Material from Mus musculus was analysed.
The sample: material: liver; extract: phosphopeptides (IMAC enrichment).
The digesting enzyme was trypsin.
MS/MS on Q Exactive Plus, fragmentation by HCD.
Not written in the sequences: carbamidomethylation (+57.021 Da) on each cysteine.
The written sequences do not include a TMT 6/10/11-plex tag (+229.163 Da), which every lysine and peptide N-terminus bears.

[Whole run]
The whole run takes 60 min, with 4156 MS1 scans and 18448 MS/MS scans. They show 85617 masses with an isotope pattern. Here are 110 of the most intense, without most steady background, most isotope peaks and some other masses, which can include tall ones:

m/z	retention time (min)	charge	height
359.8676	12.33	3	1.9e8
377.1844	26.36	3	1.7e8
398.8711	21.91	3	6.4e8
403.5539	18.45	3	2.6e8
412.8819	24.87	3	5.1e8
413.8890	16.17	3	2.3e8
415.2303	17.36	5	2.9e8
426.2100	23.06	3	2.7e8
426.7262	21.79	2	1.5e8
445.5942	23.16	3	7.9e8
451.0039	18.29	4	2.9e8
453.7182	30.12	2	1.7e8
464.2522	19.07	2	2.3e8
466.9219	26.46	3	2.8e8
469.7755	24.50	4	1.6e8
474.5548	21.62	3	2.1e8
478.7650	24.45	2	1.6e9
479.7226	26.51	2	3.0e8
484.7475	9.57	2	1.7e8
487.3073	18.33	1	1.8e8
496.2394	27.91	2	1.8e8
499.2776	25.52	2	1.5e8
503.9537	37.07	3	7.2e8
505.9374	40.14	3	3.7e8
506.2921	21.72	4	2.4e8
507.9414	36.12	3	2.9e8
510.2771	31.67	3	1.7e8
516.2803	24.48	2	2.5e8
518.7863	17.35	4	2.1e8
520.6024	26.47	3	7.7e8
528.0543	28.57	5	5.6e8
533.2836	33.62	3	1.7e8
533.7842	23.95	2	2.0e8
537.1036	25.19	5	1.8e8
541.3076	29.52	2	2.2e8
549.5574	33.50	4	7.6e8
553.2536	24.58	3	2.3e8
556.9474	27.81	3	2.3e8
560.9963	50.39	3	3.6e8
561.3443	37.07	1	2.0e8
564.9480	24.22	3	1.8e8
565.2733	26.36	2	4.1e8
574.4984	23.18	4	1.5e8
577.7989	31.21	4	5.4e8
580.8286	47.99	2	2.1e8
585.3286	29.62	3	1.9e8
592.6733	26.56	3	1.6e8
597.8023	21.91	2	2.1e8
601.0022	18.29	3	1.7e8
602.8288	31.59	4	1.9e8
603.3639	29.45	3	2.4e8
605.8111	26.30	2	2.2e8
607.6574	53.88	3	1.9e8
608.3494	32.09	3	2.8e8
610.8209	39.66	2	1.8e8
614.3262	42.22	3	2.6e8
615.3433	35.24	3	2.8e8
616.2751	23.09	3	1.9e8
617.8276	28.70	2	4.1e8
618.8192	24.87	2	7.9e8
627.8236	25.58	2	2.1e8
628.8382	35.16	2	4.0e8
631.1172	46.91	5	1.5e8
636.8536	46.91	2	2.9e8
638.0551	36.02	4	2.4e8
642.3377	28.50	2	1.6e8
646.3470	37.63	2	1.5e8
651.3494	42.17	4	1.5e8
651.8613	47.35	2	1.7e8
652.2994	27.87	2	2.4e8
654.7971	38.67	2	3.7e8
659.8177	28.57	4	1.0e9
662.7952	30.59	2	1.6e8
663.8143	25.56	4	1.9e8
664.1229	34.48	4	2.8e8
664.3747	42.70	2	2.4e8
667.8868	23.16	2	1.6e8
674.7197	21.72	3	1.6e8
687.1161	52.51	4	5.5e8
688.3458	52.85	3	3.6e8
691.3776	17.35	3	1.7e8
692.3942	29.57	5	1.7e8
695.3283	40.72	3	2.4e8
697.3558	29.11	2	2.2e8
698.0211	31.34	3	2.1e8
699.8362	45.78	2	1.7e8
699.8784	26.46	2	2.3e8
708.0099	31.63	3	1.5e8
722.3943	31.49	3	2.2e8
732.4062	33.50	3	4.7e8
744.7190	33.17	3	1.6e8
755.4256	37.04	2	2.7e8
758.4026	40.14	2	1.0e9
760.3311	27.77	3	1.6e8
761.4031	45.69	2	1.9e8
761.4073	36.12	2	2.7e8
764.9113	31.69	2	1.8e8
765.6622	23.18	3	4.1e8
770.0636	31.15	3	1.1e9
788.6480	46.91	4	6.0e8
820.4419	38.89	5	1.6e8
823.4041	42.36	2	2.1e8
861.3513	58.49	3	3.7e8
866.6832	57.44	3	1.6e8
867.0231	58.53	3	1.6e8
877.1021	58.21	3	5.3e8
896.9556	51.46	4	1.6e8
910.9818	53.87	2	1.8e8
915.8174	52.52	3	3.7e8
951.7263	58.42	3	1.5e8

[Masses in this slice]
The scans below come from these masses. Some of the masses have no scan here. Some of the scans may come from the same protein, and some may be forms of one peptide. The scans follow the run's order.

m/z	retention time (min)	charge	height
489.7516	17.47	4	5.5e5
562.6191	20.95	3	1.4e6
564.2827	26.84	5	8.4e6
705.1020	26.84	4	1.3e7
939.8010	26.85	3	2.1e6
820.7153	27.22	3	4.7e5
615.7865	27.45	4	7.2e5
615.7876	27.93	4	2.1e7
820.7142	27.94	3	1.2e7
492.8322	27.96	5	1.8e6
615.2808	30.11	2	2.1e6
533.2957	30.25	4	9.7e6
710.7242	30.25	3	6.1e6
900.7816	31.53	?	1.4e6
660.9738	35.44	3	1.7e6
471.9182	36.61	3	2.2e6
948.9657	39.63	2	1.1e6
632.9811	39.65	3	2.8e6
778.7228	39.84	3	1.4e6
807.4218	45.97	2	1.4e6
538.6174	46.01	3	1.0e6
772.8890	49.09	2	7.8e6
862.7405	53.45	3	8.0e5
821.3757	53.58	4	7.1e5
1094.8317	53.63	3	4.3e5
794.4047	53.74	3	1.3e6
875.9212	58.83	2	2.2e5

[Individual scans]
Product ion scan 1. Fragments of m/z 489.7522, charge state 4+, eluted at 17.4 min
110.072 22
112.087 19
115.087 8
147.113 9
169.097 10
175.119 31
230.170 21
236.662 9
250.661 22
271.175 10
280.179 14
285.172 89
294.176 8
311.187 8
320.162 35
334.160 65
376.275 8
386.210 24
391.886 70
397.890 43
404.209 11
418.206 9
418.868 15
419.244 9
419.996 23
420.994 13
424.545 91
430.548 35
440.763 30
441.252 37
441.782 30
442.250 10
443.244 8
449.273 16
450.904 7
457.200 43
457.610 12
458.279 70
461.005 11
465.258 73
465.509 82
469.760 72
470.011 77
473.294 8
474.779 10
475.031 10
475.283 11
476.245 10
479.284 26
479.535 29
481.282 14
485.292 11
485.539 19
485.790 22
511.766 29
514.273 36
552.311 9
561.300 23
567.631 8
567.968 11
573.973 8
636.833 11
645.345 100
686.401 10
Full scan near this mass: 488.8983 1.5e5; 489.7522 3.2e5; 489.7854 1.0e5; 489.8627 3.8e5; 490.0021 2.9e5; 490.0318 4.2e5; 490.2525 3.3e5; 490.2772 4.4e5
Suggested sequence: GGRS[Phospho]PAVASGHRPGAGGR
Certainty: good, 90%
Source protein: Intracellular hyaluronan-binding protein 4 (Habp4, Q9JKS5)
Annotation: 175.119 y_1 | 514.273 y_6 | 476.245 y_10^2+ | 511.766 y_11^2+ | 561.300 y_12^2+ | 645.345 y_14^2+ | 250.661 b_3^2+ | 334.160 b_4^2+ | 418.206 b_6^2+ | 636.833 y_14-NH3^2+ | 285.172 b_4-H3PO4^2+ | 465.258 p-H3PO4^4+ | 110.072 imm. H | 112.087 imm. R-NH3 | 230.170 whole tag | 465.509 p-H3PO4^4+ M+1

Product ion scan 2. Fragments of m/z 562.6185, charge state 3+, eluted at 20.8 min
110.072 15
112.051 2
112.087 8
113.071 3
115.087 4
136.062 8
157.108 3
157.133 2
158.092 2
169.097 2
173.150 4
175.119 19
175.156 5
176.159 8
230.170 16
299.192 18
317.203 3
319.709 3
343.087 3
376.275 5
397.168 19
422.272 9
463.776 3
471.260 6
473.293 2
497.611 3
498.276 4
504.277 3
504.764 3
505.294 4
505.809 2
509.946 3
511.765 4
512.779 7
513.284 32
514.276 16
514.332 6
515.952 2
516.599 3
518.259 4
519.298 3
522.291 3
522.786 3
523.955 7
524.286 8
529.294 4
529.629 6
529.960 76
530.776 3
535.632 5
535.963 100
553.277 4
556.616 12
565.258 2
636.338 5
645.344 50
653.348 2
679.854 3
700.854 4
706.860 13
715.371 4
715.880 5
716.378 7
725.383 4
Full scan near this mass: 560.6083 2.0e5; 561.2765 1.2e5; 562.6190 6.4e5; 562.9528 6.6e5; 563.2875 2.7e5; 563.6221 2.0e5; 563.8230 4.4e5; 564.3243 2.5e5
Against scan 1, the neutral mass is about 270.15 Da lighter. The peaks in common include scan 1's y_1, y_6, y_11^2+ and y_14^2+.
Suggested sequence: S[Phospho]PAVASGHRPGAGGR
Certainty: good, 90%
Source protein: Intracellular hyaluronan-binding protein 4 (Habp4, Q9JKS5)
Annotation: 175.119 y_1 | 514.276 y_6 | 511.765 y_11^2+ | 645.344 y_14^2+ | 397.168 b_1 | 565.258 b_3 | 157.108 y_1-H2O | 158.092 y_1-NH3 | 653.348 y_7-NH3 | 636.338 y_14-H2O^2+ | 529.960 p-H3PO4^3+ | 556.616 p-H2O^3+ | 110.072 imm. H | 112.087 imm. R-NH3 | 230.170 whole tag

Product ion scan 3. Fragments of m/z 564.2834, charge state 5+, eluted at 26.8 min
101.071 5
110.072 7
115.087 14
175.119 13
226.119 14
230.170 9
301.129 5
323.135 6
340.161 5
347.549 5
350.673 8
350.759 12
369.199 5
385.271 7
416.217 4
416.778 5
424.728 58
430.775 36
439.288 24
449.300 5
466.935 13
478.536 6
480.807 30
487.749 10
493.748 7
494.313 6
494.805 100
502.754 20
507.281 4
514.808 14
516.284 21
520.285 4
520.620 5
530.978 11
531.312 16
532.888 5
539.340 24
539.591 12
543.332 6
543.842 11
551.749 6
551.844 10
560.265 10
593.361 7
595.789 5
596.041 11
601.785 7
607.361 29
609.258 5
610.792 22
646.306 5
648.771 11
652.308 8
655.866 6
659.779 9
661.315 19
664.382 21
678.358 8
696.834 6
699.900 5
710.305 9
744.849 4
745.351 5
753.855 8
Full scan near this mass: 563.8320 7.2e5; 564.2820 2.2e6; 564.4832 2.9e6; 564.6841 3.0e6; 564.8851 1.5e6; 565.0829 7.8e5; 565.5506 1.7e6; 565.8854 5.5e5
Suggested sequence: KLCQPQNATTDSS[Phospho]PPREHGR
Certainty: good, 85%
Runners-up: KLCQPQNATTDS[Phospho]SPPREHGR (speculative, 15%)
Source protein: RNA polymerase II elongation factor ELL (Ell, O08856)
Annotation (best match): 175.119 y_1 | 369.199 y_3 | 424.728 y_7^2+ | 609.258 y_10^2+ | 659.779 y_11^2+ | 710.305 y_12^2+ | 350.759 b_2^2+ | 430.775 b_3^2+ | 494.805 b_4^2+ | 543.332 b_5^2+ | 607.361 b_6^2+ | 664.382 b_7^2+ | 699.900 b_8^2+ | 416.217 y_7-NH3^2+ | 502.754 y_9-H3PO4^2+ | 560.265 y_10-H3PO4^2+ | 610.792 y_11-H3PO4^2+ | 661.315 y_12-H3PO4^2+ | 696.834 y_13-H3PO4^2+ | 753.855 y_14-H3PO4^2+ | 655.866 b_7-NH3^2+ | 226.119 QP internal | 340.161 PQN internal | 101.071 imm. Q | 110.072 imm. H | 230.170 whole tag

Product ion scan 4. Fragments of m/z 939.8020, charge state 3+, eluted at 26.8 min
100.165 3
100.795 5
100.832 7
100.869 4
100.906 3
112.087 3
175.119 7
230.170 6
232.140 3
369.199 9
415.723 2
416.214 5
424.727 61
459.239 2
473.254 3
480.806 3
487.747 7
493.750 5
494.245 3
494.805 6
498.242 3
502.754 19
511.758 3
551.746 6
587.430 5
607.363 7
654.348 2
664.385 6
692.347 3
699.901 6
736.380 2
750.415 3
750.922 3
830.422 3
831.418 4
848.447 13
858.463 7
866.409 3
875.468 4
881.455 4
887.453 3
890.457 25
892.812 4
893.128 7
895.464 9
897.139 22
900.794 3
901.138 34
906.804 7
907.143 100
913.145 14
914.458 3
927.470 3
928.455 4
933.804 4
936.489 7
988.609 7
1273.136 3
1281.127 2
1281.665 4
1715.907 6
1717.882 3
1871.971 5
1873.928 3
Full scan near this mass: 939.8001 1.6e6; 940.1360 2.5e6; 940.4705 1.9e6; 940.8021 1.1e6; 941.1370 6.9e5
Same neutral mass as scan 3, in a different charge state and at about the same time. Shared peaks include scan 3's b_4^2+, b_6^2+, b_7^2+, b_8^2+, y_1, y_3 and y_7^2+.
Suggested sequence: KLCQPQNATTDSS[Phospho]PPREHGR
Certainty: firm, 99%
Source protein: RNA polymerase II elongation factor ELL (Ell, O08856)
Annotation: 175.119 y_1 | 232.140 y_2 | 369.199 y_3 | 498.242 y_4 | 654.348 y_5 | 848.447 y_7 | 424.727 y_7^2+ | 551.746 y_9^2+ | 587.430 b_1 | 988.609 b_4 | 494.805 b_4^2+ | 607.363 b_6^2+ | 664.385 b_7^2+ | 699.901 b_8^2+ | 750.415 b_9^2+ | 1715.907 b_11 | 858.463 b_11^2+ | 831.418 y_7-NH3 | 415.723 y_7-H2O^2+ | 416.214 y_7-NH3^2+ | 459.239 y_8-H3PO4^2+ | 502.754 y_9-H3PO4^2+ | 866.409 y_16-H3PO4^2+ | 1871.971 b_13-H3PO4 | 936.489 b_13-H3PO4^2+ | 1273.136 b_19-H3PO4^2+ | 907.143 p-H3PO4^3+ | 933.804 p-H2O^3+ | 112.087 imm. R-NH3 | 230.170 whole tag | 750.922 b_9^2+ M+1

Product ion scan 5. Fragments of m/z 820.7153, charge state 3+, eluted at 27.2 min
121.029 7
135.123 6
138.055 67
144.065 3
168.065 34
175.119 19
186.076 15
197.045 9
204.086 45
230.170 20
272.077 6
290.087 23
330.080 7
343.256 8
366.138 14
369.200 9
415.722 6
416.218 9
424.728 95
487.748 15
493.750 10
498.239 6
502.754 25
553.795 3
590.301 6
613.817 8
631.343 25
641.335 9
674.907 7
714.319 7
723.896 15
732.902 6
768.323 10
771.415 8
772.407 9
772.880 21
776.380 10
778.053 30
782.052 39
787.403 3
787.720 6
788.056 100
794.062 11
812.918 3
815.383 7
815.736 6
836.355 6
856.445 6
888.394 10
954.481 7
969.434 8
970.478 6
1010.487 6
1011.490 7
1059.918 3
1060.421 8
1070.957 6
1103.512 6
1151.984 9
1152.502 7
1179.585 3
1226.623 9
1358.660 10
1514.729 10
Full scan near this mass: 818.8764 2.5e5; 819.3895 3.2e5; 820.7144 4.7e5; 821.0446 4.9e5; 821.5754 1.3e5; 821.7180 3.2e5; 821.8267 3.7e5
Compared with scan 3, the neutral mass is about 357.26 Da lighter. Recurring here: scan 3's y_1, y_3 and y_7^2+.
Suggested sequence: LCQPQNATTDSS[Phospho]PPREHGR
Certainty: fair, 80%
Runners-up: LCQPQNATTDS[Phospho]SPPREHGR (speculative, 10%)
Source protein: RNA polymerase II elongation factor ELL (Ell, O08856)
Annotation (best match): 175.119 y_1 | 369.200 y_3 | 498.239 y_4 | 424.728 y_7^2+ | 343.256 b_1 | 631.343 b_3 | 856.445 b_5 | 1358.660 b_10 | 415.722 y_7-H2O^2+ | 416.218 y_7-NH3^2+ | 502.754 y_9-H3PO4^2+ | 1514.729 b_12-H3PO4 | 788.056 p-H3PO4^3+ | 230.170 whole tag

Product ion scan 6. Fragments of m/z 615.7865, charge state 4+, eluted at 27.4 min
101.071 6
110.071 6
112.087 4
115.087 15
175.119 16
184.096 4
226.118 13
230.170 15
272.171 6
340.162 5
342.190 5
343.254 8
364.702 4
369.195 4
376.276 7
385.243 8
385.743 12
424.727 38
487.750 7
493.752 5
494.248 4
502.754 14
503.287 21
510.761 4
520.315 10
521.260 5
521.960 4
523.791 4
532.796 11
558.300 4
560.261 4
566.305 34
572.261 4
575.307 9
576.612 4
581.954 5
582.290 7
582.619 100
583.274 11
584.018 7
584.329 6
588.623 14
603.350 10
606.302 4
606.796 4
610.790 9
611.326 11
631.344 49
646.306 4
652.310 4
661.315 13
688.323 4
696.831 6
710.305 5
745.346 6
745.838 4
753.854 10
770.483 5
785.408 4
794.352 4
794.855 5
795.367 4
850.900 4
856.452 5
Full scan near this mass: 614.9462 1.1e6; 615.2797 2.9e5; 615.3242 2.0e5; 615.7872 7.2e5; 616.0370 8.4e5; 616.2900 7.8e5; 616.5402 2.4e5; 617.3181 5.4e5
Against scan 3, the neutral mass is about 357.26 Da lighter. Shared peaks include scan 3's y_1, y_3, y_7^2+ and y_12^2+.
Suggested sequence: LCQPQNATTDSS[Phospho]PPREHGR
Certainty: fair, 80%
Runners-up: LCQPQNATTDS[Phospho]SPPREHGR (speculative, 15%)
Source protein: RNA polymerase II elongation factor ELL (Ell, O08856)
Annotation (best match): 175.119 y_1 | 369.195 y_3 | 424.727 y_7^2+ | 710.305 y_12^2+ | 343.254 b_1 | 503.287 b_2 | 631.344 b_3 | 856.452 b_5 | 502.754 y_9-H3PO4^2+ | 560.261 y_10-H3PO4^2+ | 610.790 y_11-H3PO4^2+ | 661.315 y_12-H3PO4^2+ | 696.831 y_13-H3PO4^2+ | 753.854 y_14-H3PO4^2+ | 603.350 a_3 | 340.162 PQN internal | 101.071 imm. Q | 110.071 imm. H | 112.087 imm. R-NH3 | 230.170 whole tag

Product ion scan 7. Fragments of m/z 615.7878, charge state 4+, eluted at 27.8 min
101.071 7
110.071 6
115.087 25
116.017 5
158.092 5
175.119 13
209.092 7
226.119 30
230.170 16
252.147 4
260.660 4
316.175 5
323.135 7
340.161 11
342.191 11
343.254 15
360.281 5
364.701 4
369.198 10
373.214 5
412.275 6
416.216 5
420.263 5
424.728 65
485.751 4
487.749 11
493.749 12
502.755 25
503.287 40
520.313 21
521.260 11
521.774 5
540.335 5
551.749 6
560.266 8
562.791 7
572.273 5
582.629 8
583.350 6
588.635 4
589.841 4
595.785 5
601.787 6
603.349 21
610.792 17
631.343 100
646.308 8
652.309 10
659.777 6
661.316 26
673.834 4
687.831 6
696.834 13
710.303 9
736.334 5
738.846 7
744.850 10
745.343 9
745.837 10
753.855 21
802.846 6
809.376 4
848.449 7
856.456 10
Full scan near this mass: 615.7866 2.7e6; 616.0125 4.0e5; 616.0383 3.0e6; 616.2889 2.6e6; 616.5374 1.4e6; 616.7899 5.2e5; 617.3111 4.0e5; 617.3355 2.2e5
Compared with scan 3, the neutral mass is about 357.26 Da lighter. Shared peaks include scan 3's y_1, y_3, y_7^2+, y_11^2+ and y_12^2+.
Suggested sequence: LCQPQNATTDSS[Phospho]PPREHGR
Certainty: good, 85%
Runners-up: LCQPQNATTDS[Phospho]SPPREHGR (speculative, 10%)
Source protein: RNA polymerase II elongation factor ELL (Ell, O08856)
Annotation (best match): 175.119 y_1 | 369.198 y_3 | 848.449 y_7 | 424.728 y_7^2+ | 551.749 y_9^2+ | 659.777 y_11^2+ | 710.303 y_12^2+ | 802.846 y_14^2+ | 343.254 b_1 | 503.287 b_2 | 631.343 b_3 | 856.456 b_5 | 158.092 y_1-NH3 | 416.216 y_7-NH3^2+ | 502.755 y_9-H3PO4^2+ | 560.266 y_10-H3PO4^2+ | 610.792 y_11-H3PO4^2+ | 661.316 y_12-H3PO4^2+ | 696.834 y_13-H3PO4^2+ | 753.855 y_14-H3PO4^2+ | 603.349 a_3 | 226.119 QP internal | 340.161 PQN internal | 101.071 imm. Q | 110.071 imm. H | 230.170 whole tag

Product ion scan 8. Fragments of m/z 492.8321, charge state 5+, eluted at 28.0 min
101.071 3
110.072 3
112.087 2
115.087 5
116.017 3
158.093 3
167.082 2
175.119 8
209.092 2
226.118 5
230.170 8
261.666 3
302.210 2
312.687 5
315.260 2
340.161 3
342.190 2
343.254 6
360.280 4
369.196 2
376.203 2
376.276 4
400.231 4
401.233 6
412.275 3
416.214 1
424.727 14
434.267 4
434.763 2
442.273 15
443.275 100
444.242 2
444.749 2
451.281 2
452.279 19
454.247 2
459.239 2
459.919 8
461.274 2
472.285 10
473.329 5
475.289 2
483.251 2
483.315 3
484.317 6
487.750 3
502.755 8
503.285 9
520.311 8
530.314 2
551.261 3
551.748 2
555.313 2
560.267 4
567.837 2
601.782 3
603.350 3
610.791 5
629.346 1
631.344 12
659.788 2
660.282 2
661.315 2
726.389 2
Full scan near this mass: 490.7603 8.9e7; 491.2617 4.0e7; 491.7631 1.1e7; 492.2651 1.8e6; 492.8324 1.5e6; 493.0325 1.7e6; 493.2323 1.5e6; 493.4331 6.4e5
The same neutral mass as scan 7, at another charge and at about the same time. Recurring here: scan 7's b_1, b_2, b_3, y_1, y_3, y_7^2+, y_9^2+ and y_11^2+.
Suggested sequence: LCQPQNATTDSS[Phospho]PPREHGR
Certainty: good, 95%
Source protein: RNA polymerase II elongation factor ELL (Ell, O08856)
Annotation: 175.119 y_1 | 369.196 y_3 | 376.203 y_6^2+ | 424.727 y_7^2+ | 551.748 y_9^2+ | 659.788 y_11^2+ | 343.254 b_1 | 503.285 b_2 | 631.344 b_3 | 158.093 y_1-NH3 | 416.214 y_7-NH3^2+ | 459.239 y_8-H3PO4^2+ | 502.755 y_9-H3PO4^2+ | 560.267 y_10-H3PO4^2+ | 610.791 y_11-H3PO4^2+ | 661.315 y_12-H3PO4^2+ | 315.260 a_1 | 475.289 a_2 | 603.350 a_3 | 340.161 PQN internal | 101.071 imm. Q | 110.072 imm. H | 112.087 imm. R-NH3 | 230.170 whole tag

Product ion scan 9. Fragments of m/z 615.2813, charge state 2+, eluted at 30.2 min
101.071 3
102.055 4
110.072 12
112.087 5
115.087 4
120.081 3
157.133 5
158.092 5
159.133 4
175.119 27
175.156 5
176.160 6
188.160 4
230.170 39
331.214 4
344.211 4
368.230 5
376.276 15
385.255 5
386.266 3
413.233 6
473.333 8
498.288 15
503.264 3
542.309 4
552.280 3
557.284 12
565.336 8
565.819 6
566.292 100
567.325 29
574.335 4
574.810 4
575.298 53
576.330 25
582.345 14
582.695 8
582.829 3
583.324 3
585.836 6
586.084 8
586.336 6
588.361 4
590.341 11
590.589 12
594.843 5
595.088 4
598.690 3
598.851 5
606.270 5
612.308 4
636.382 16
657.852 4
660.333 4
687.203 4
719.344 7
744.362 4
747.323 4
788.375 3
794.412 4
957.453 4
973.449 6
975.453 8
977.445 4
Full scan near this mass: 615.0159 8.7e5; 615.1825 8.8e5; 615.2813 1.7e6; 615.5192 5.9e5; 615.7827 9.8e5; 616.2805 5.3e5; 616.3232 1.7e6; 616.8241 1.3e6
Suggested sequence: NS[Phospho]CSSPLR
Certainty: tentative, 50%
Source protein: A-kinase anchor protein 10, mitochondrial (Akap10, O88845), if the peptide is right
Annotation: 175.119 y_1 | 385.255 y_3 | 719.344 y_6 | 344.211 b_1 | 158.092 y_1-NH3 | 368.230 y_3-NH3 | 788.375 y_7-H3PO4 | 413.233 b_2-H3PO4 | 747.323 b_5-H3PO4 | 957.453 b_7-H3PO4 | 566.292 p-H3PO4^2+ | 606.270 p-H2O^2+ | 112.087 imm. R-NH3 | 230.170 whole tag

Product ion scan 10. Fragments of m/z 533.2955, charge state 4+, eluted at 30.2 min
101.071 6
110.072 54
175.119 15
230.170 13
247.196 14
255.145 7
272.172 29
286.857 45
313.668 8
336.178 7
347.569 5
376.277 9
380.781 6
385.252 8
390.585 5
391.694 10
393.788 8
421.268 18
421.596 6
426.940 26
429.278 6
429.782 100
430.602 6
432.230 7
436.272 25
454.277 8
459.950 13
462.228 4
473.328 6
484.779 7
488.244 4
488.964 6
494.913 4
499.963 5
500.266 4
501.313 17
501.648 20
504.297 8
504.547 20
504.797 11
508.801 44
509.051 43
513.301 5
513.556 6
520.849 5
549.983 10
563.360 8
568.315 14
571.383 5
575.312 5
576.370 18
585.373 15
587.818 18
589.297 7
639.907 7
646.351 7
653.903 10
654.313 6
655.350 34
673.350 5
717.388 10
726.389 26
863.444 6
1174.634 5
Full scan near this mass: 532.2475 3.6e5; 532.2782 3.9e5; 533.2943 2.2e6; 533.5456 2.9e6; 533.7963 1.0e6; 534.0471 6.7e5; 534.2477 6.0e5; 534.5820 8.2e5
Suggested sequence: RKDPLTHASNS[Phospho]LPR
Certainty: good, 95%
Source protein: Spastin (Spast, Q9QYY8)
Annotation: 175.119 y_1 | 272.172 y_2 | 385.252 y_3 | 429.782 b_3^2+ | 286.857 b_3^3+ | 585.373 b_6^2+ | 390.585 b_6^3+ | 653.903 b_7^2+ | 436.272 b_7^3+ | 459.950 b_8^3+ | 488.964 b_9^3+ | 255.145 y_2-NH3 | 454.277 y_4-H3PO4 | 568.315 y_5-H3PO4 | 655.350 y_6-H3PO4 | 726.389 y_7-H3PO4 | 863.444 y_8-H3PO4 | 432.230 y_8-H3PO4^2+ | 1174.634 y_11-H3PO4 | 587.818 y_11-H3PO4^2+ | 421.268 b_3-NH3^2+ | 576.370 b_6-H2O^2+ | 508.801 p-H3PO4^4+ | 110.072 imm. H | 230.170 whole tag | 509.051 p-H3PO4^4+ M+1

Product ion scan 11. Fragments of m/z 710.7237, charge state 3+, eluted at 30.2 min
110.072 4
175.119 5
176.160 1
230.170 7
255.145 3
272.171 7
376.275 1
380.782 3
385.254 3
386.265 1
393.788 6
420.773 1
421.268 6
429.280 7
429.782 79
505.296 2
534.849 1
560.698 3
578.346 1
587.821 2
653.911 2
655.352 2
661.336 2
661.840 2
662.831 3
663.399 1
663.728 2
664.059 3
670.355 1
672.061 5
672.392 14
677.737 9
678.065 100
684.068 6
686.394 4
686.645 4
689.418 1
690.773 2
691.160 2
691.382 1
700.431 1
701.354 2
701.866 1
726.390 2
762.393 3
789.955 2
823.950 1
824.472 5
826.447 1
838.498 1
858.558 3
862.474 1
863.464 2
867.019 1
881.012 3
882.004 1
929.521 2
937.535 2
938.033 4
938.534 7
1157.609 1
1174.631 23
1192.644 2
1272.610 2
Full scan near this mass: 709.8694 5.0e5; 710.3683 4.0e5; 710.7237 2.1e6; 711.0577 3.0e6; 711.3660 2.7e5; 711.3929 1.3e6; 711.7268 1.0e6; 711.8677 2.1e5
Same neutral mass as scan 10, in a different charge state and at about the same time. Recurring here: that scan's b_3^2+, b_7^2+, y_1, y_2 and y_3.
Suggested sequence: RKDPLTHASNS[Phospho]LPR
Certainty: fair, 75%
Runners-up: RKDPLTHAS[Phospho]NSLPR (speculative, 25%)
Source protein: Spastin (Spast, Q9QYY8)
Annotation (best match): 175.119 y_1 | 272.171 y_2 | 385.254 y_3 | 1272.610 y_11 | 386.265 b_1 | 858.558 b_3 | 429.782 b_3^2+ | 534.849 b_5^2+ | 653.911 b_7^2+ | 689.418 b_8^2+ | 789.955 b_10^2+ | 255.145 y_2-NH3 | 655.352 y_6-H3PO4 | 726.390 y_7-H3PO4 | 863.464 y_8-H3PO4 | 1174.631 y_11-H3PO4 | 587.821 y_11-H3PO4^2+ | 823.950 y_13-H3PO4^2+ | 420.773 b_3-H2O^2+ | 421.268 b_3-NH3^2+ | 824.472 b_11-H3PO4^2+ | 881.012 b_12-H3PO4^2+ | 929.521 b_13-H3PO4^2+ | 678.065 p-H3PO4^3+ | 110.072 imm. H | 230.170 whole tag

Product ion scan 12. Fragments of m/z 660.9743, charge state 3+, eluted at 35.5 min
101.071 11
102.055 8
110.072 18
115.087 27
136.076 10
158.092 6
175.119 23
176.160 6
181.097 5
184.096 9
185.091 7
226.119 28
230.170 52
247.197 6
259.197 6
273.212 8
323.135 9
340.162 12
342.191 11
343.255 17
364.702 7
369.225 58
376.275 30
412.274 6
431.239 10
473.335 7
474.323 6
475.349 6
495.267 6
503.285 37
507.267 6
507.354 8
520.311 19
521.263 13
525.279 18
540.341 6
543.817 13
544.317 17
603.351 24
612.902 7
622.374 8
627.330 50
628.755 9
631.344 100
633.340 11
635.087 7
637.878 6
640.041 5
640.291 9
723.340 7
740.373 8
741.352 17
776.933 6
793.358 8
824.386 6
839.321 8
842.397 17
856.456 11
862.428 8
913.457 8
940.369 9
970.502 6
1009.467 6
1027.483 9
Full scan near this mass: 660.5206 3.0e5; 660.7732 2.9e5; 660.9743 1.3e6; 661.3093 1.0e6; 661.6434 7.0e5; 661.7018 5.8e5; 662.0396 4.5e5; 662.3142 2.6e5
Against scan 7, the neutral mass is about 479.22 Da lighter. Recurring here: that scan's b_1, b_2, b_3, b_5 and y_1. Shifted by that mass: that scan's y_7 to 369.225 (y_3 here).
Suggested sequence: LCQPQNATTDSS[Phospho]PPR
Certainty: fair, 80%
Runners-up: LCQPQNATTDS[Phospho]SPPR (speculative, 15%)
Source protein: RNA polymerase II elongation factor ELL (Ell, O08856)
Annotation (best match): 175.119 y_1 | 369.225 y_3 | 940.369 y_8 | 343.255 b_1 | 503.285 b_2 | 631.344 b_3 | 856.456 b_5 | 970.502 b_6 | 158.092 y_1-NH3 | 525.279 y_5-H3PO4 | 741.352 y_7-H3PO4 | 842.397 y_8-H3PO4 | 1027.483 y_10-H3PO4 | 603.351 a_3 | 340.162 PQN internal | 101.071 imm. Q | 230.170 whole tag

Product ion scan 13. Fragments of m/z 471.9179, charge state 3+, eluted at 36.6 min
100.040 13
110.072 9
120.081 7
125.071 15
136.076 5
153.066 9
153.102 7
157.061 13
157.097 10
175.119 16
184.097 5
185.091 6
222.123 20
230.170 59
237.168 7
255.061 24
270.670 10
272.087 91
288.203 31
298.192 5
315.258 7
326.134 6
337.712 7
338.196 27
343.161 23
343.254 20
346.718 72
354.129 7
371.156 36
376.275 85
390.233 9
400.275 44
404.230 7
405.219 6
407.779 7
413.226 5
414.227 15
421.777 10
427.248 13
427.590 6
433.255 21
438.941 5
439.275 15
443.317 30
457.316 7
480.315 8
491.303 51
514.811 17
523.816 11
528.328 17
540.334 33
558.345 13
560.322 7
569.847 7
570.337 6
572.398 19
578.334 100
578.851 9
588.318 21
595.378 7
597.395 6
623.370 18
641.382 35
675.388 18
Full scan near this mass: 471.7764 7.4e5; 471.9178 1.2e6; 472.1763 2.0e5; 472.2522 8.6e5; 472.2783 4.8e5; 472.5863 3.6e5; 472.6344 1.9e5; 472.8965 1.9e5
Suggested sequence: LGAST[Phospho]PSDK
Certainty: fair, 65%
Runners-up: LGAS[Phospho]TPSDK (speculative, 35%)
Source protein: BMP-2-inducible protein kinase (Bmp2k, Q91Z96)
Annotation (best match): 376.275 y_1 | 491.303 y_2 | 578.334 y_3 | 675.388 y_4 | 338.196 y_4^2+ | 343.254 b_1 | 400.275 b_2 | 558.345 b_4 | 560.322 y_3-H2O | 540.334 b_4-H2O | 641.382 b_5-H3PO4 | 315.258 a_1 | 443.317 a_3 | 230.170 whole tag

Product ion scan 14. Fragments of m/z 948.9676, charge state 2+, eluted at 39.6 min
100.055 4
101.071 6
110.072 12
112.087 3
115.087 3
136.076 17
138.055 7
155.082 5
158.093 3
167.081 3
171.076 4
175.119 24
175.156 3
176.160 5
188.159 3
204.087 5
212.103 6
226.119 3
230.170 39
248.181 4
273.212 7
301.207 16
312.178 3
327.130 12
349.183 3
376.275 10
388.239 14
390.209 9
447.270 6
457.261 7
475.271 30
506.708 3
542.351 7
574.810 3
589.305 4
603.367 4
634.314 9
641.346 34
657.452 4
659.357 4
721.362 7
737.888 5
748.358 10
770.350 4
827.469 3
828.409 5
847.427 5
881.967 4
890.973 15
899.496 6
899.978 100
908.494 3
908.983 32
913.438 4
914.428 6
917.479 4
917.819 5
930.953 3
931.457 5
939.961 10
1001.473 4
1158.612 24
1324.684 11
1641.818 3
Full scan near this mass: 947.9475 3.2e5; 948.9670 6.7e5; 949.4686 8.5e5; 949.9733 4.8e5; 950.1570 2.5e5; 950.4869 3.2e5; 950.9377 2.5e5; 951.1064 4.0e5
Suggested sequence: ASSPS[Phospho]PLTVGTAESQR
Certainty: good, 95%
Source protein: mRNA-decapping enzyme 1A (Dcp1a, Q91YD3)
Annotation: 175.119 y_1 | 390.209 y_3 | 748.358 y_7 | 847.427 y_8 | 1158.612 y_11 | 301.207 b_1 | 388.239 b_2 | 475.271 b_3 | 158.093 y_1-NH3 | 1324.684 y_13-H3PO4 | 457.261 b_3-H2O | 641.346 b_5-H3PO4 | 931.457 b_7-H2O | 273.212 a_1 | 899.978 p-H3PO4^2+ | 939.961 p-H2O^2+ | 101.071 imm. Q | 112.087 imm. R-NH3 | 230.170 whole tag

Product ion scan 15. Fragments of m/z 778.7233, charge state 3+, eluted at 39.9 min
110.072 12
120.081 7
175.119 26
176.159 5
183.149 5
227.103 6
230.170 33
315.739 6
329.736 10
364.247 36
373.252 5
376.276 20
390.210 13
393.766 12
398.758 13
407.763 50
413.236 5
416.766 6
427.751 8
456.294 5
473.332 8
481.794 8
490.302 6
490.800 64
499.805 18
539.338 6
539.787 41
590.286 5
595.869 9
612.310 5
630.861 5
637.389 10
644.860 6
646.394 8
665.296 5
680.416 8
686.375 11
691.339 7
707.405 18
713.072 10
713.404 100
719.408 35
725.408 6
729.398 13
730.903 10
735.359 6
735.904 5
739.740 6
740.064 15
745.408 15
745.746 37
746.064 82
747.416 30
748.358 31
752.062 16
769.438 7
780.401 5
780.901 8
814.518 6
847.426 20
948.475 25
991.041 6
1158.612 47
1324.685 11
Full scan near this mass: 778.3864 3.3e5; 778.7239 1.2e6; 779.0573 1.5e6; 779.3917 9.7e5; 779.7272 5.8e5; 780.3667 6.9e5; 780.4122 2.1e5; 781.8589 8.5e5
Relative to scan 14, this peptide measures about 437.23 Da heavier. Recurring here: scan 14's y_1, y_3, y_7, y_8 and y_11.
Suggested sequence: KAS[Phospho]SPS[Phospho]PLTVGTAESQR
Certainty: fair, 65%
Runners-up: KASS[Phospho]PS[Phospho]PLTVGTAESQR (speculative, 35%)
Source protein: mRNA-decapping enzyme 1A (Dcp1a, Q91YD3)
Annotation (best match): 175.119 y_1 | 390.210 y_3 | 590.286 y_5 | 691.339 y_6 | 748.358 y_7 | 847.426 y_8 | 948.475 y_9 | 1158.612 y_11 | 329.736 b_2^2+ | 413.236 b_3^2+ | 1324.685 y_13-H3PO4 | 364.247 b_3-H3PO4^2+ | 814.518 b_4-H3PO4 | 407.763 b_4-H3PO4^2+ | 456.294 b_5-H3PO4^2+ | 539.787 b_6-H3PO4^2+ | 644.860 b_8-H3PO4^2+ | 735.359 b_9-H2O^2+ | 746.064 p-H3PO4^3+ | 230.170 whole tag

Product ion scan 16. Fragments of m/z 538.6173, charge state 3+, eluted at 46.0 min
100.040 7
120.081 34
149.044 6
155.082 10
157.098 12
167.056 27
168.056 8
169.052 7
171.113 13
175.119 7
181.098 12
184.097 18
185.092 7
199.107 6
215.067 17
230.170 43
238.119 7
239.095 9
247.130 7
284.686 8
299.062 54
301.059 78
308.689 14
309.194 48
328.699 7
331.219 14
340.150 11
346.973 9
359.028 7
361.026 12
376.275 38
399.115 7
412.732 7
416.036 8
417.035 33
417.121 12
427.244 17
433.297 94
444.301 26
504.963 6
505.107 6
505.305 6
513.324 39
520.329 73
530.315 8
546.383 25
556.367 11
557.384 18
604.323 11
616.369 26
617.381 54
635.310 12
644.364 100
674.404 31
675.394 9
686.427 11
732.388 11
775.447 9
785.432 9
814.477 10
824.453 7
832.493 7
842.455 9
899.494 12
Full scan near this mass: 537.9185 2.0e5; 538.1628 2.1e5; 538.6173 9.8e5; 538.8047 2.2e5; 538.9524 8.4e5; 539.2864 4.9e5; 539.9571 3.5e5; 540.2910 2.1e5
Suggested sequence: TLS[Phospho]MPTGPSGK
Certainty: firm, 99%
Source protein: Guanine nucleotide exchange factor subunit RIC1 (Ric1, Q69ZJ7)
Annotation: 376.275 y_1 | 433.297 y_2 | 520.329 y_3 | 617.381 y_4 | 309.194 y_4^2+ | 674.404 y_5 | 775.447 y_6 | 331.219 b_1 | 444.301 b_2 | 328.699 y_5-H2O^2+ | 513.324 b_3-H3PO4 | 644.364 b_4-H3PO4 | 155.082 GP internal | 157.098 PS-CO internal | 171.113 PT-CO internal | 181.098 PT-H2O internal | 185.092 PS internal | 199.107 PT internal | 230.170 whole tag

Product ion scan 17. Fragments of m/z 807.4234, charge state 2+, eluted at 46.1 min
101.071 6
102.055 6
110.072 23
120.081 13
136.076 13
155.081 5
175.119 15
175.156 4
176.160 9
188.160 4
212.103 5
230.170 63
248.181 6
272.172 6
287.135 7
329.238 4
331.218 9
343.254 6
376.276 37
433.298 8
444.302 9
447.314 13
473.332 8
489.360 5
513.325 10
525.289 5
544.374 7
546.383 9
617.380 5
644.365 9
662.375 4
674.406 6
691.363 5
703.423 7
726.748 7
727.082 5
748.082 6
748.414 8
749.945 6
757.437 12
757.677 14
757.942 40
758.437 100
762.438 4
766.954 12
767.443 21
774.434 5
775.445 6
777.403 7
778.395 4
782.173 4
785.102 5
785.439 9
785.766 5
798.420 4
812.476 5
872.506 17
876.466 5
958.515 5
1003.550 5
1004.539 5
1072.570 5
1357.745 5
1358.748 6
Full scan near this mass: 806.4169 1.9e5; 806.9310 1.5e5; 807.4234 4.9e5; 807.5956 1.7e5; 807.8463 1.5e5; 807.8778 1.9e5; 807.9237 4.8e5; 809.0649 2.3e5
Same neutral mass as scan 16, at another charge and at about the same time. Shared peaks include that scan's b_1, b_2, y_1, y_2, y_4, y_5 and y_6.
Suggested sequence: TLS[Phospho]MPTGPSGK
Certainty: firm, 99%
Source protein: Guanine nucleotide exchange factor subunit RIC1 (Ric1, Q69ZJ7)
Annotation: 376.276 y_1 | 433.298 y_2 | 617.380 y_4 | 674.406 y_5 | 775.445 y_6 | 872.506 y_7 | 1003.550 y_8 | 331.218 b_1 | 444.302 b_2 | 757.437 y_6-H2O | 1072.570 y_9-H3PO4 | 513.325 b_3-H3PO4 | 644.365 b_4-H3PO4 | 758.437 p-H3PO4^2+ | 798.420 p-H2O^2+ | 230.170 whole tag

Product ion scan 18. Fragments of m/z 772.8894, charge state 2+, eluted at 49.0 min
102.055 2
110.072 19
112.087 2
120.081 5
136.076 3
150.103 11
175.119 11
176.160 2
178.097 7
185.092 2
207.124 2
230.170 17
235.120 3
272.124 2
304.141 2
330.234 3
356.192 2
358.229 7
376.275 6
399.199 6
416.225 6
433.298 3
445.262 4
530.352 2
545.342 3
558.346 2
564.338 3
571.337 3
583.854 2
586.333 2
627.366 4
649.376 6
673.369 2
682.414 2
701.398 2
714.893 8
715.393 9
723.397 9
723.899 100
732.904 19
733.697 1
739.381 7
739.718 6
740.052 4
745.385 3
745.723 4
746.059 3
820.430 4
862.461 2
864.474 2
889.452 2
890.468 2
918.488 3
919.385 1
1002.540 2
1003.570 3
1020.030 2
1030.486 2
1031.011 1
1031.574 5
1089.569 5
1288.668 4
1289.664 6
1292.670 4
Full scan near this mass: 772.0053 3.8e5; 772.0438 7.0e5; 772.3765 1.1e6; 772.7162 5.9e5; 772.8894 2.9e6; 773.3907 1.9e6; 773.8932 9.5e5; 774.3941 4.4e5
Suggested sequence: QSIS[Phospho]FSGLPSGR
Certainty: firm, 99%
Source protein: mRNA decay activator protein ZFP36 (Zfp36, P22893)
Annotation: 175.119 y_1 | 416.225 y_4 | 586.333 y_6 | 673.369 y_7 | 820.430 y_8 | 358.229 b_1 | 445.262 b_2 | 558.346 b_3 | 399.199 y_4-NH3 | 889.452 y_9-H3PO4 | 1002.540 y_10-H3PO4 | 1089.569 y_11-H3PO4 | 627.366 b_4-H3PO4 | 918.488 b_7-H3PO4 | 1031.574 b_8-H3PO4 | 330.234 a_1 | 530.352 a_3 | 723.899 p-H3PO4^2+ | 185.092 PS internal | 112.087 imm. R-NH3 | 120.081 imm. F | 230.170 whole tag

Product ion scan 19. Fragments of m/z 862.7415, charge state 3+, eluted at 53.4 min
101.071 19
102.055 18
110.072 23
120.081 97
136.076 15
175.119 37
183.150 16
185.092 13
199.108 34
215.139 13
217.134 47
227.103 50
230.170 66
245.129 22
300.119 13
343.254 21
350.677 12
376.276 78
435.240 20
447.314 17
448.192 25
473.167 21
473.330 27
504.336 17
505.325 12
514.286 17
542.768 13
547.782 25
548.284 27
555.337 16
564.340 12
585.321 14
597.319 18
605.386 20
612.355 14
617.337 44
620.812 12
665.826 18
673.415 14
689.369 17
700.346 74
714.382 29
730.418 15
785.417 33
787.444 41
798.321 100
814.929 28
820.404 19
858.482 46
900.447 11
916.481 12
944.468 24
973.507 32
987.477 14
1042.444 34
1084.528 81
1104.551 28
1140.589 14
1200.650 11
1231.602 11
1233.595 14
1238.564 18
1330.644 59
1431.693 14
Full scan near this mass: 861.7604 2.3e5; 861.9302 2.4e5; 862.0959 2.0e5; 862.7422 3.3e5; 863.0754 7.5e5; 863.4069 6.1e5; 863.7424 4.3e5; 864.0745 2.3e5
Suggested sequence: SQS[Phospho]ADPFITPEMDAGISNIQR
Certainty: fair, 75%
Runners-up: S[Phospho]QSADPFITPEMDAGISNIQR (speculative, 20%)
Source protein: Guanine nucleotide exchange factor subunit RIC1 (Ric1, Q69ZJ7)
Annotation (best match): 175.119 y_1 | 617.337 y_5 | 730.418 y_6 | 787.444 y_7 | 858.482 y_8 | 973.507 y_9 | 1104.551 y_10 | 1233.595 y_11 | 1330.644 y_12 | 665.826 y_12^2+ | 1431.693 y_13 | 798.321 b_5 | 1042.444 b_7 | 514.286 b_3-H3PO4 | 585.321 b_4-H3PO4 | 700.346 b_5-H3PO4 | 944.468 b_7-H3PO4 | 1238.564 b_9-H2O | 199.108 TP internal | 215.139 IT internal | 217.134 PF-CO internal | 227.103 PE internal | 245.129 PF internal | 101.071 imm. Q | 102.055 imm. E | 120.081 imm. F | 230.170 whole tag

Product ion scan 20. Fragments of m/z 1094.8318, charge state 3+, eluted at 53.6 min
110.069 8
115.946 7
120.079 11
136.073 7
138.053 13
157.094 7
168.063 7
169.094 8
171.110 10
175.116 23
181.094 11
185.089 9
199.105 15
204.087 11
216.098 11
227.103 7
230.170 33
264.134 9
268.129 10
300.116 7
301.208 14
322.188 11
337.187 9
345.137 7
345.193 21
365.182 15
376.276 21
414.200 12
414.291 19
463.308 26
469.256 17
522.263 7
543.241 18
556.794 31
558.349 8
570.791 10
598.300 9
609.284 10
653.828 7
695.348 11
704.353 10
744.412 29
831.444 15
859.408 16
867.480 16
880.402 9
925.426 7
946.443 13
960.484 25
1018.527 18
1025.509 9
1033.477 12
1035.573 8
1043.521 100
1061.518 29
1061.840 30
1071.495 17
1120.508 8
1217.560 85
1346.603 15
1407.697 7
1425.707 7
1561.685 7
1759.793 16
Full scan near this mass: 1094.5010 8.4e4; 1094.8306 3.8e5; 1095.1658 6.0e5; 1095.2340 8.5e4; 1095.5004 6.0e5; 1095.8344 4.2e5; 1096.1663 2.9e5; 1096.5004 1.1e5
Suggested sequence: AIGSGESET[Phospho]PPSTPTSQEPSSSGGFEFFR
Certainty: good, 90%
Source protein: Guanine nucleotide exchange factor subunit RIC1 (Ric1, Q69ZJ7)
Annotation: 322.188 y_2 | 469.256 y_3 | 598.300 y_4 | 859.408 y_7 | 946.443 y_8 | 1033.477 y_9 | 1120.508 y_10 | 1217.560 y_11 | 609.284 y_11^2+ | 1346.603 y_12 | 1561.685 y_14 | 1759.793 y_16 | 880.402 y_16^2+ | 1071.495 y_20^2+ | 301.208 b_1 | 414.291 b_2 | 558.349 b_4 | 744.412 b_6 | 831.444 b_7 | 960.484 b_8 | 1043.521 b_9-H3PO4 | 1425.707 b_13-H3PO4 | 216.098 SQ internal | 227.103 EP internal | 414.200 PTSQ internal | 543.241 PTSQE internal | 120.079 imm. F | 230.170 whole tag

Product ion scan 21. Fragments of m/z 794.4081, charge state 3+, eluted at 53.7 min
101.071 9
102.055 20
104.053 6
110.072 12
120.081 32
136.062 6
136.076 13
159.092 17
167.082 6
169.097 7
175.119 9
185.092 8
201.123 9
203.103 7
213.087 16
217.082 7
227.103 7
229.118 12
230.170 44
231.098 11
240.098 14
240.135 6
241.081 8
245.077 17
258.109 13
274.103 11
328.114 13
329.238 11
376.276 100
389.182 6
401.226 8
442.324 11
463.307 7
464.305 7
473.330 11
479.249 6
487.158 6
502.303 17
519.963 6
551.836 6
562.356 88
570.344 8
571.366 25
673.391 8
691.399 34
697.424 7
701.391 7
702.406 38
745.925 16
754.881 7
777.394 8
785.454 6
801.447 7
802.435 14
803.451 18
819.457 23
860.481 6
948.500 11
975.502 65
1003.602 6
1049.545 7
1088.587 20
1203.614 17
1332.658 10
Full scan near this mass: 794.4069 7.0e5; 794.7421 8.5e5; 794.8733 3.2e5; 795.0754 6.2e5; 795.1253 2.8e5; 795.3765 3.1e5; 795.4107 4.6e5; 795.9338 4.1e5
Suggested sequence: VLEMTGDIDETEQEWK
Certainty: good, 90%
Source protein: Cholinesterase (Bche, Q03311)
Annotation: 376.276 y_1 | 562.356 y_2 | 691.399 y_3 | 819.457 y_4 | 948.500 y_5 | 1049.545 y_6 | 329.238 b_1 | 442.324 b_2 | 571.366 b_3 | 702.406 b_4 | 803.451 b_5 | 860.481 b_6 | 975.502 b_7 | 1088.587 b_8 | 1203.614 b_9 | 1332.658 b_10 | 673.391 y_3-H2O | 801.447 y_4-H2O | 802.435 y_4-NH3 | 401.226 y_4-H2O^2+ | 201.123 DI-CO internal | 203.103 ET-CO internal | 213.087 ET-H2O internal | 217.082 DE-CO internal | 229.118 DI internal | 231.098 ET internal | 240.098 EQ-H2O internal | 245.077 DE internal | 258.109 EQ internal | 274.103 TGD internal | 101.071 imm. Q | 102.055 imm. E | 104.053 imm. M | 159.092 imm. W | 230.170 whole tag

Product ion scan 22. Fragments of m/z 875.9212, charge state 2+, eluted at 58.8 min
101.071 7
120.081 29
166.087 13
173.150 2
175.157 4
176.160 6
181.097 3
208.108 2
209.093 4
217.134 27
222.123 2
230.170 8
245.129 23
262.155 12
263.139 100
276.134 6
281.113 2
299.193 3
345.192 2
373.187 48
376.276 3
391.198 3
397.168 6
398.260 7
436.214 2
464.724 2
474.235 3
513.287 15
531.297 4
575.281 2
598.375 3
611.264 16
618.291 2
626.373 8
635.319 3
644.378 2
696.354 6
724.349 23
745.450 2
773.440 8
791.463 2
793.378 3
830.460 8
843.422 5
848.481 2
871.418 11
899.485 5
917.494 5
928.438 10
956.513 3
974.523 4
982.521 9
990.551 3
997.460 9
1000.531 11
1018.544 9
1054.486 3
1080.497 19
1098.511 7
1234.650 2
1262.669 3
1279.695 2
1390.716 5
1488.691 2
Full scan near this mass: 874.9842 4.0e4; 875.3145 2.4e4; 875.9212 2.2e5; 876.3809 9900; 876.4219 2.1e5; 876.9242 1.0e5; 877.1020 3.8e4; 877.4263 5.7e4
Suggested sequence: S[Phospho]VDIFGSTPFQPF
Certainty: firm, 99%
Source protein: BMP-2-inducible protein kinase (Bmp2k, Q91Z96)
Annotation: 166.087 y_1 | 263.139 y_2 | 391.198 y_3 | 635.319 y_5 | 397.168 b_1 | 611.264 b_3 | 724.349 b_4 | 871.418 b_5 | 928.438 b_6 | 1488.691 b_11 | 245.129 y_2-H2O | 373.187 y_3-H2O | 618.291 y_5-NH3 | 398.260 b_2-H3PO4 | 513.287 b_3-H3PO4 | 626.373 b_4-H3PO4 | 773.440 b_5-H3PO4 | 830.460 b_6-H3PO4 | 917.494 b_7-H3PO4 | 997.460 b_7-H2O | 1018.544 b_8-H3PO4 | 1098.511 b_8-H2O | 1262.669 b_10-H3PO4 | 1390.716 b_11-H3PO4 | 696.354 a_4 | 843.422 a_5 | 276.134 FQ internal | 474.235 TPFQ internal | 101.071 imm. Q | 120.081 imm. F | 230.170 whole tag

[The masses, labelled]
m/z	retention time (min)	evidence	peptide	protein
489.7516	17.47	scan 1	GGRS[Phospho]PAVASGHRPGAGGR	Habp4
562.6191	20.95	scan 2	S[Phospho]PAVASGHRPGAGGR	Habp4
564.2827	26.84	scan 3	KLCQPQNATTDSS[Phospho]PPREHGR (site uncertain)	Ell
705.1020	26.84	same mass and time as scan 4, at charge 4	KLCQPQNATTDSS[Phospho]PPREHGR	Ell
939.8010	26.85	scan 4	KLCQPQNATTDSS[Phospho]PPREHGR	Ell
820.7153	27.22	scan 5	LCQPQNATTDSS[Phospho]PPREHGR (site uncertain)	Ell
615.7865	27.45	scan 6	LCQPQNATTDSS[Phospho]PPREHGR (site uncertain)	Ell
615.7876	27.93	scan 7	LCQPQNATTDSS[Phospho]PPREHGR (site uncertain)	Ell
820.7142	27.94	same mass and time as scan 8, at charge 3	LCQPQNATTDSS[Phospho]PPREHGR	Ell
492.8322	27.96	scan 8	LCQPQNATTDSS[Phospho]PPREHGR	Ell
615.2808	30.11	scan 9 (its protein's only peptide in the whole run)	NS[Phospho]CSSPLR (uncertain)	Akap10, if the peptide is right (rests on one peptide)
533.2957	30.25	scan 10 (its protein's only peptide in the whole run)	RKDPLTHASNS[Phospho]LPR	Spast (rests on one peptide)
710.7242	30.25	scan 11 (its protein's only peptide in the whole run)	RKDPLTHASNS[Phospho]LPR (site uncertain)	Spast (rests on one peptide)
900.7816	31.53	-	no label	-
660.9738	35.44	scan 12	LCQPQNATTDSS[Phospho]PPR (site uncertain)	Ell
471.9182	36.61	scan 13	LGAST[Phospho]PSDK (site uncertain)	Bmp2k
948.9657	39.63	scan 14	ASSPS[Phospho]PLTVGTAESQR	Dcp1a
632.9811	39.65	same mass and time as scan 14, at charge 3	ASSPS[Phospho]PLTVGTAESQR	Dcp1a
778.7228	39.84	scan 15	KAS[Phospho]SPS[Phospho]PLTVGTAESQR (site uncertain)	Dcp1a
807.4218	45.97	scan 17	TLS[Phospho]MPTGPSGK	Ric1
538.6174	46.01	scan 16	TLS[Phospho]MPTGPSGK	Ric1
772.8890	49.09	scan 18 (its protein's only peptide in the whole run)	QSIS[Phospho]FSGLPSGR	Zfp36 (rests on one peptide)
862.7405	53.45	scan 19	SQS[Phospho]ADPFITPEMDAGISNIQR (site uncertain)	Ric1
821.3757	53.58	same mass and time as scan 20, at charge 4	AIGSGESET[Phospho]PPSTPTSQEPSSSGGFEFFR	Ric1
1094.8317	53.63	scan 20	AIGSGESET[Phospho]PPSTPTSQEPSSSGGFEFFR	Ric1
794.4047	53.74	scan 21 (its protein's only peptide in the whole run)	VLEMTGDIDETEQEWK	Bche (rests on one peptide)
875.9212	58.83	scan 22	S[Phospho]VDIFGSTPFQPF	Bmp2k

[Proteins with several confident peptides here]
- Scans 1 and 2: 2 peptides of Intracellular hyaluronan-binding protein 4 (Habp4, Q9JKS5). These scans cover residues 71-88 of its 411 residues.
- Scans 3, 4, 5, 6, 7, 8 and 12: 3 peptides of RNA polymerase II elongation factor ELL (Ell, O08856). These scans cover residues 288-307 of its 602 residues.
- Scans 13 and 22: 2 peptides of BMP-2-inducible protein kinase (Bmp2k, Q91Z96). These scans cover residues 640-648 and 908-920 of its 1138 residues.
- Scans 14 and 15: 2 peptides of mRNA-decapping enzyme 1A (Dcp1a, Q91YD3). These scans cover residues 540-556 of its 602 residues.
- Scans 16, 17, 19 and 20: 3 peptides of Guanine nucleotide exchange factor subunit RIC1 (Ric1, Q69ZJ7). These scans cover residues 983-1011, 1034-1044 and 1148-1168 of its 1422 residues.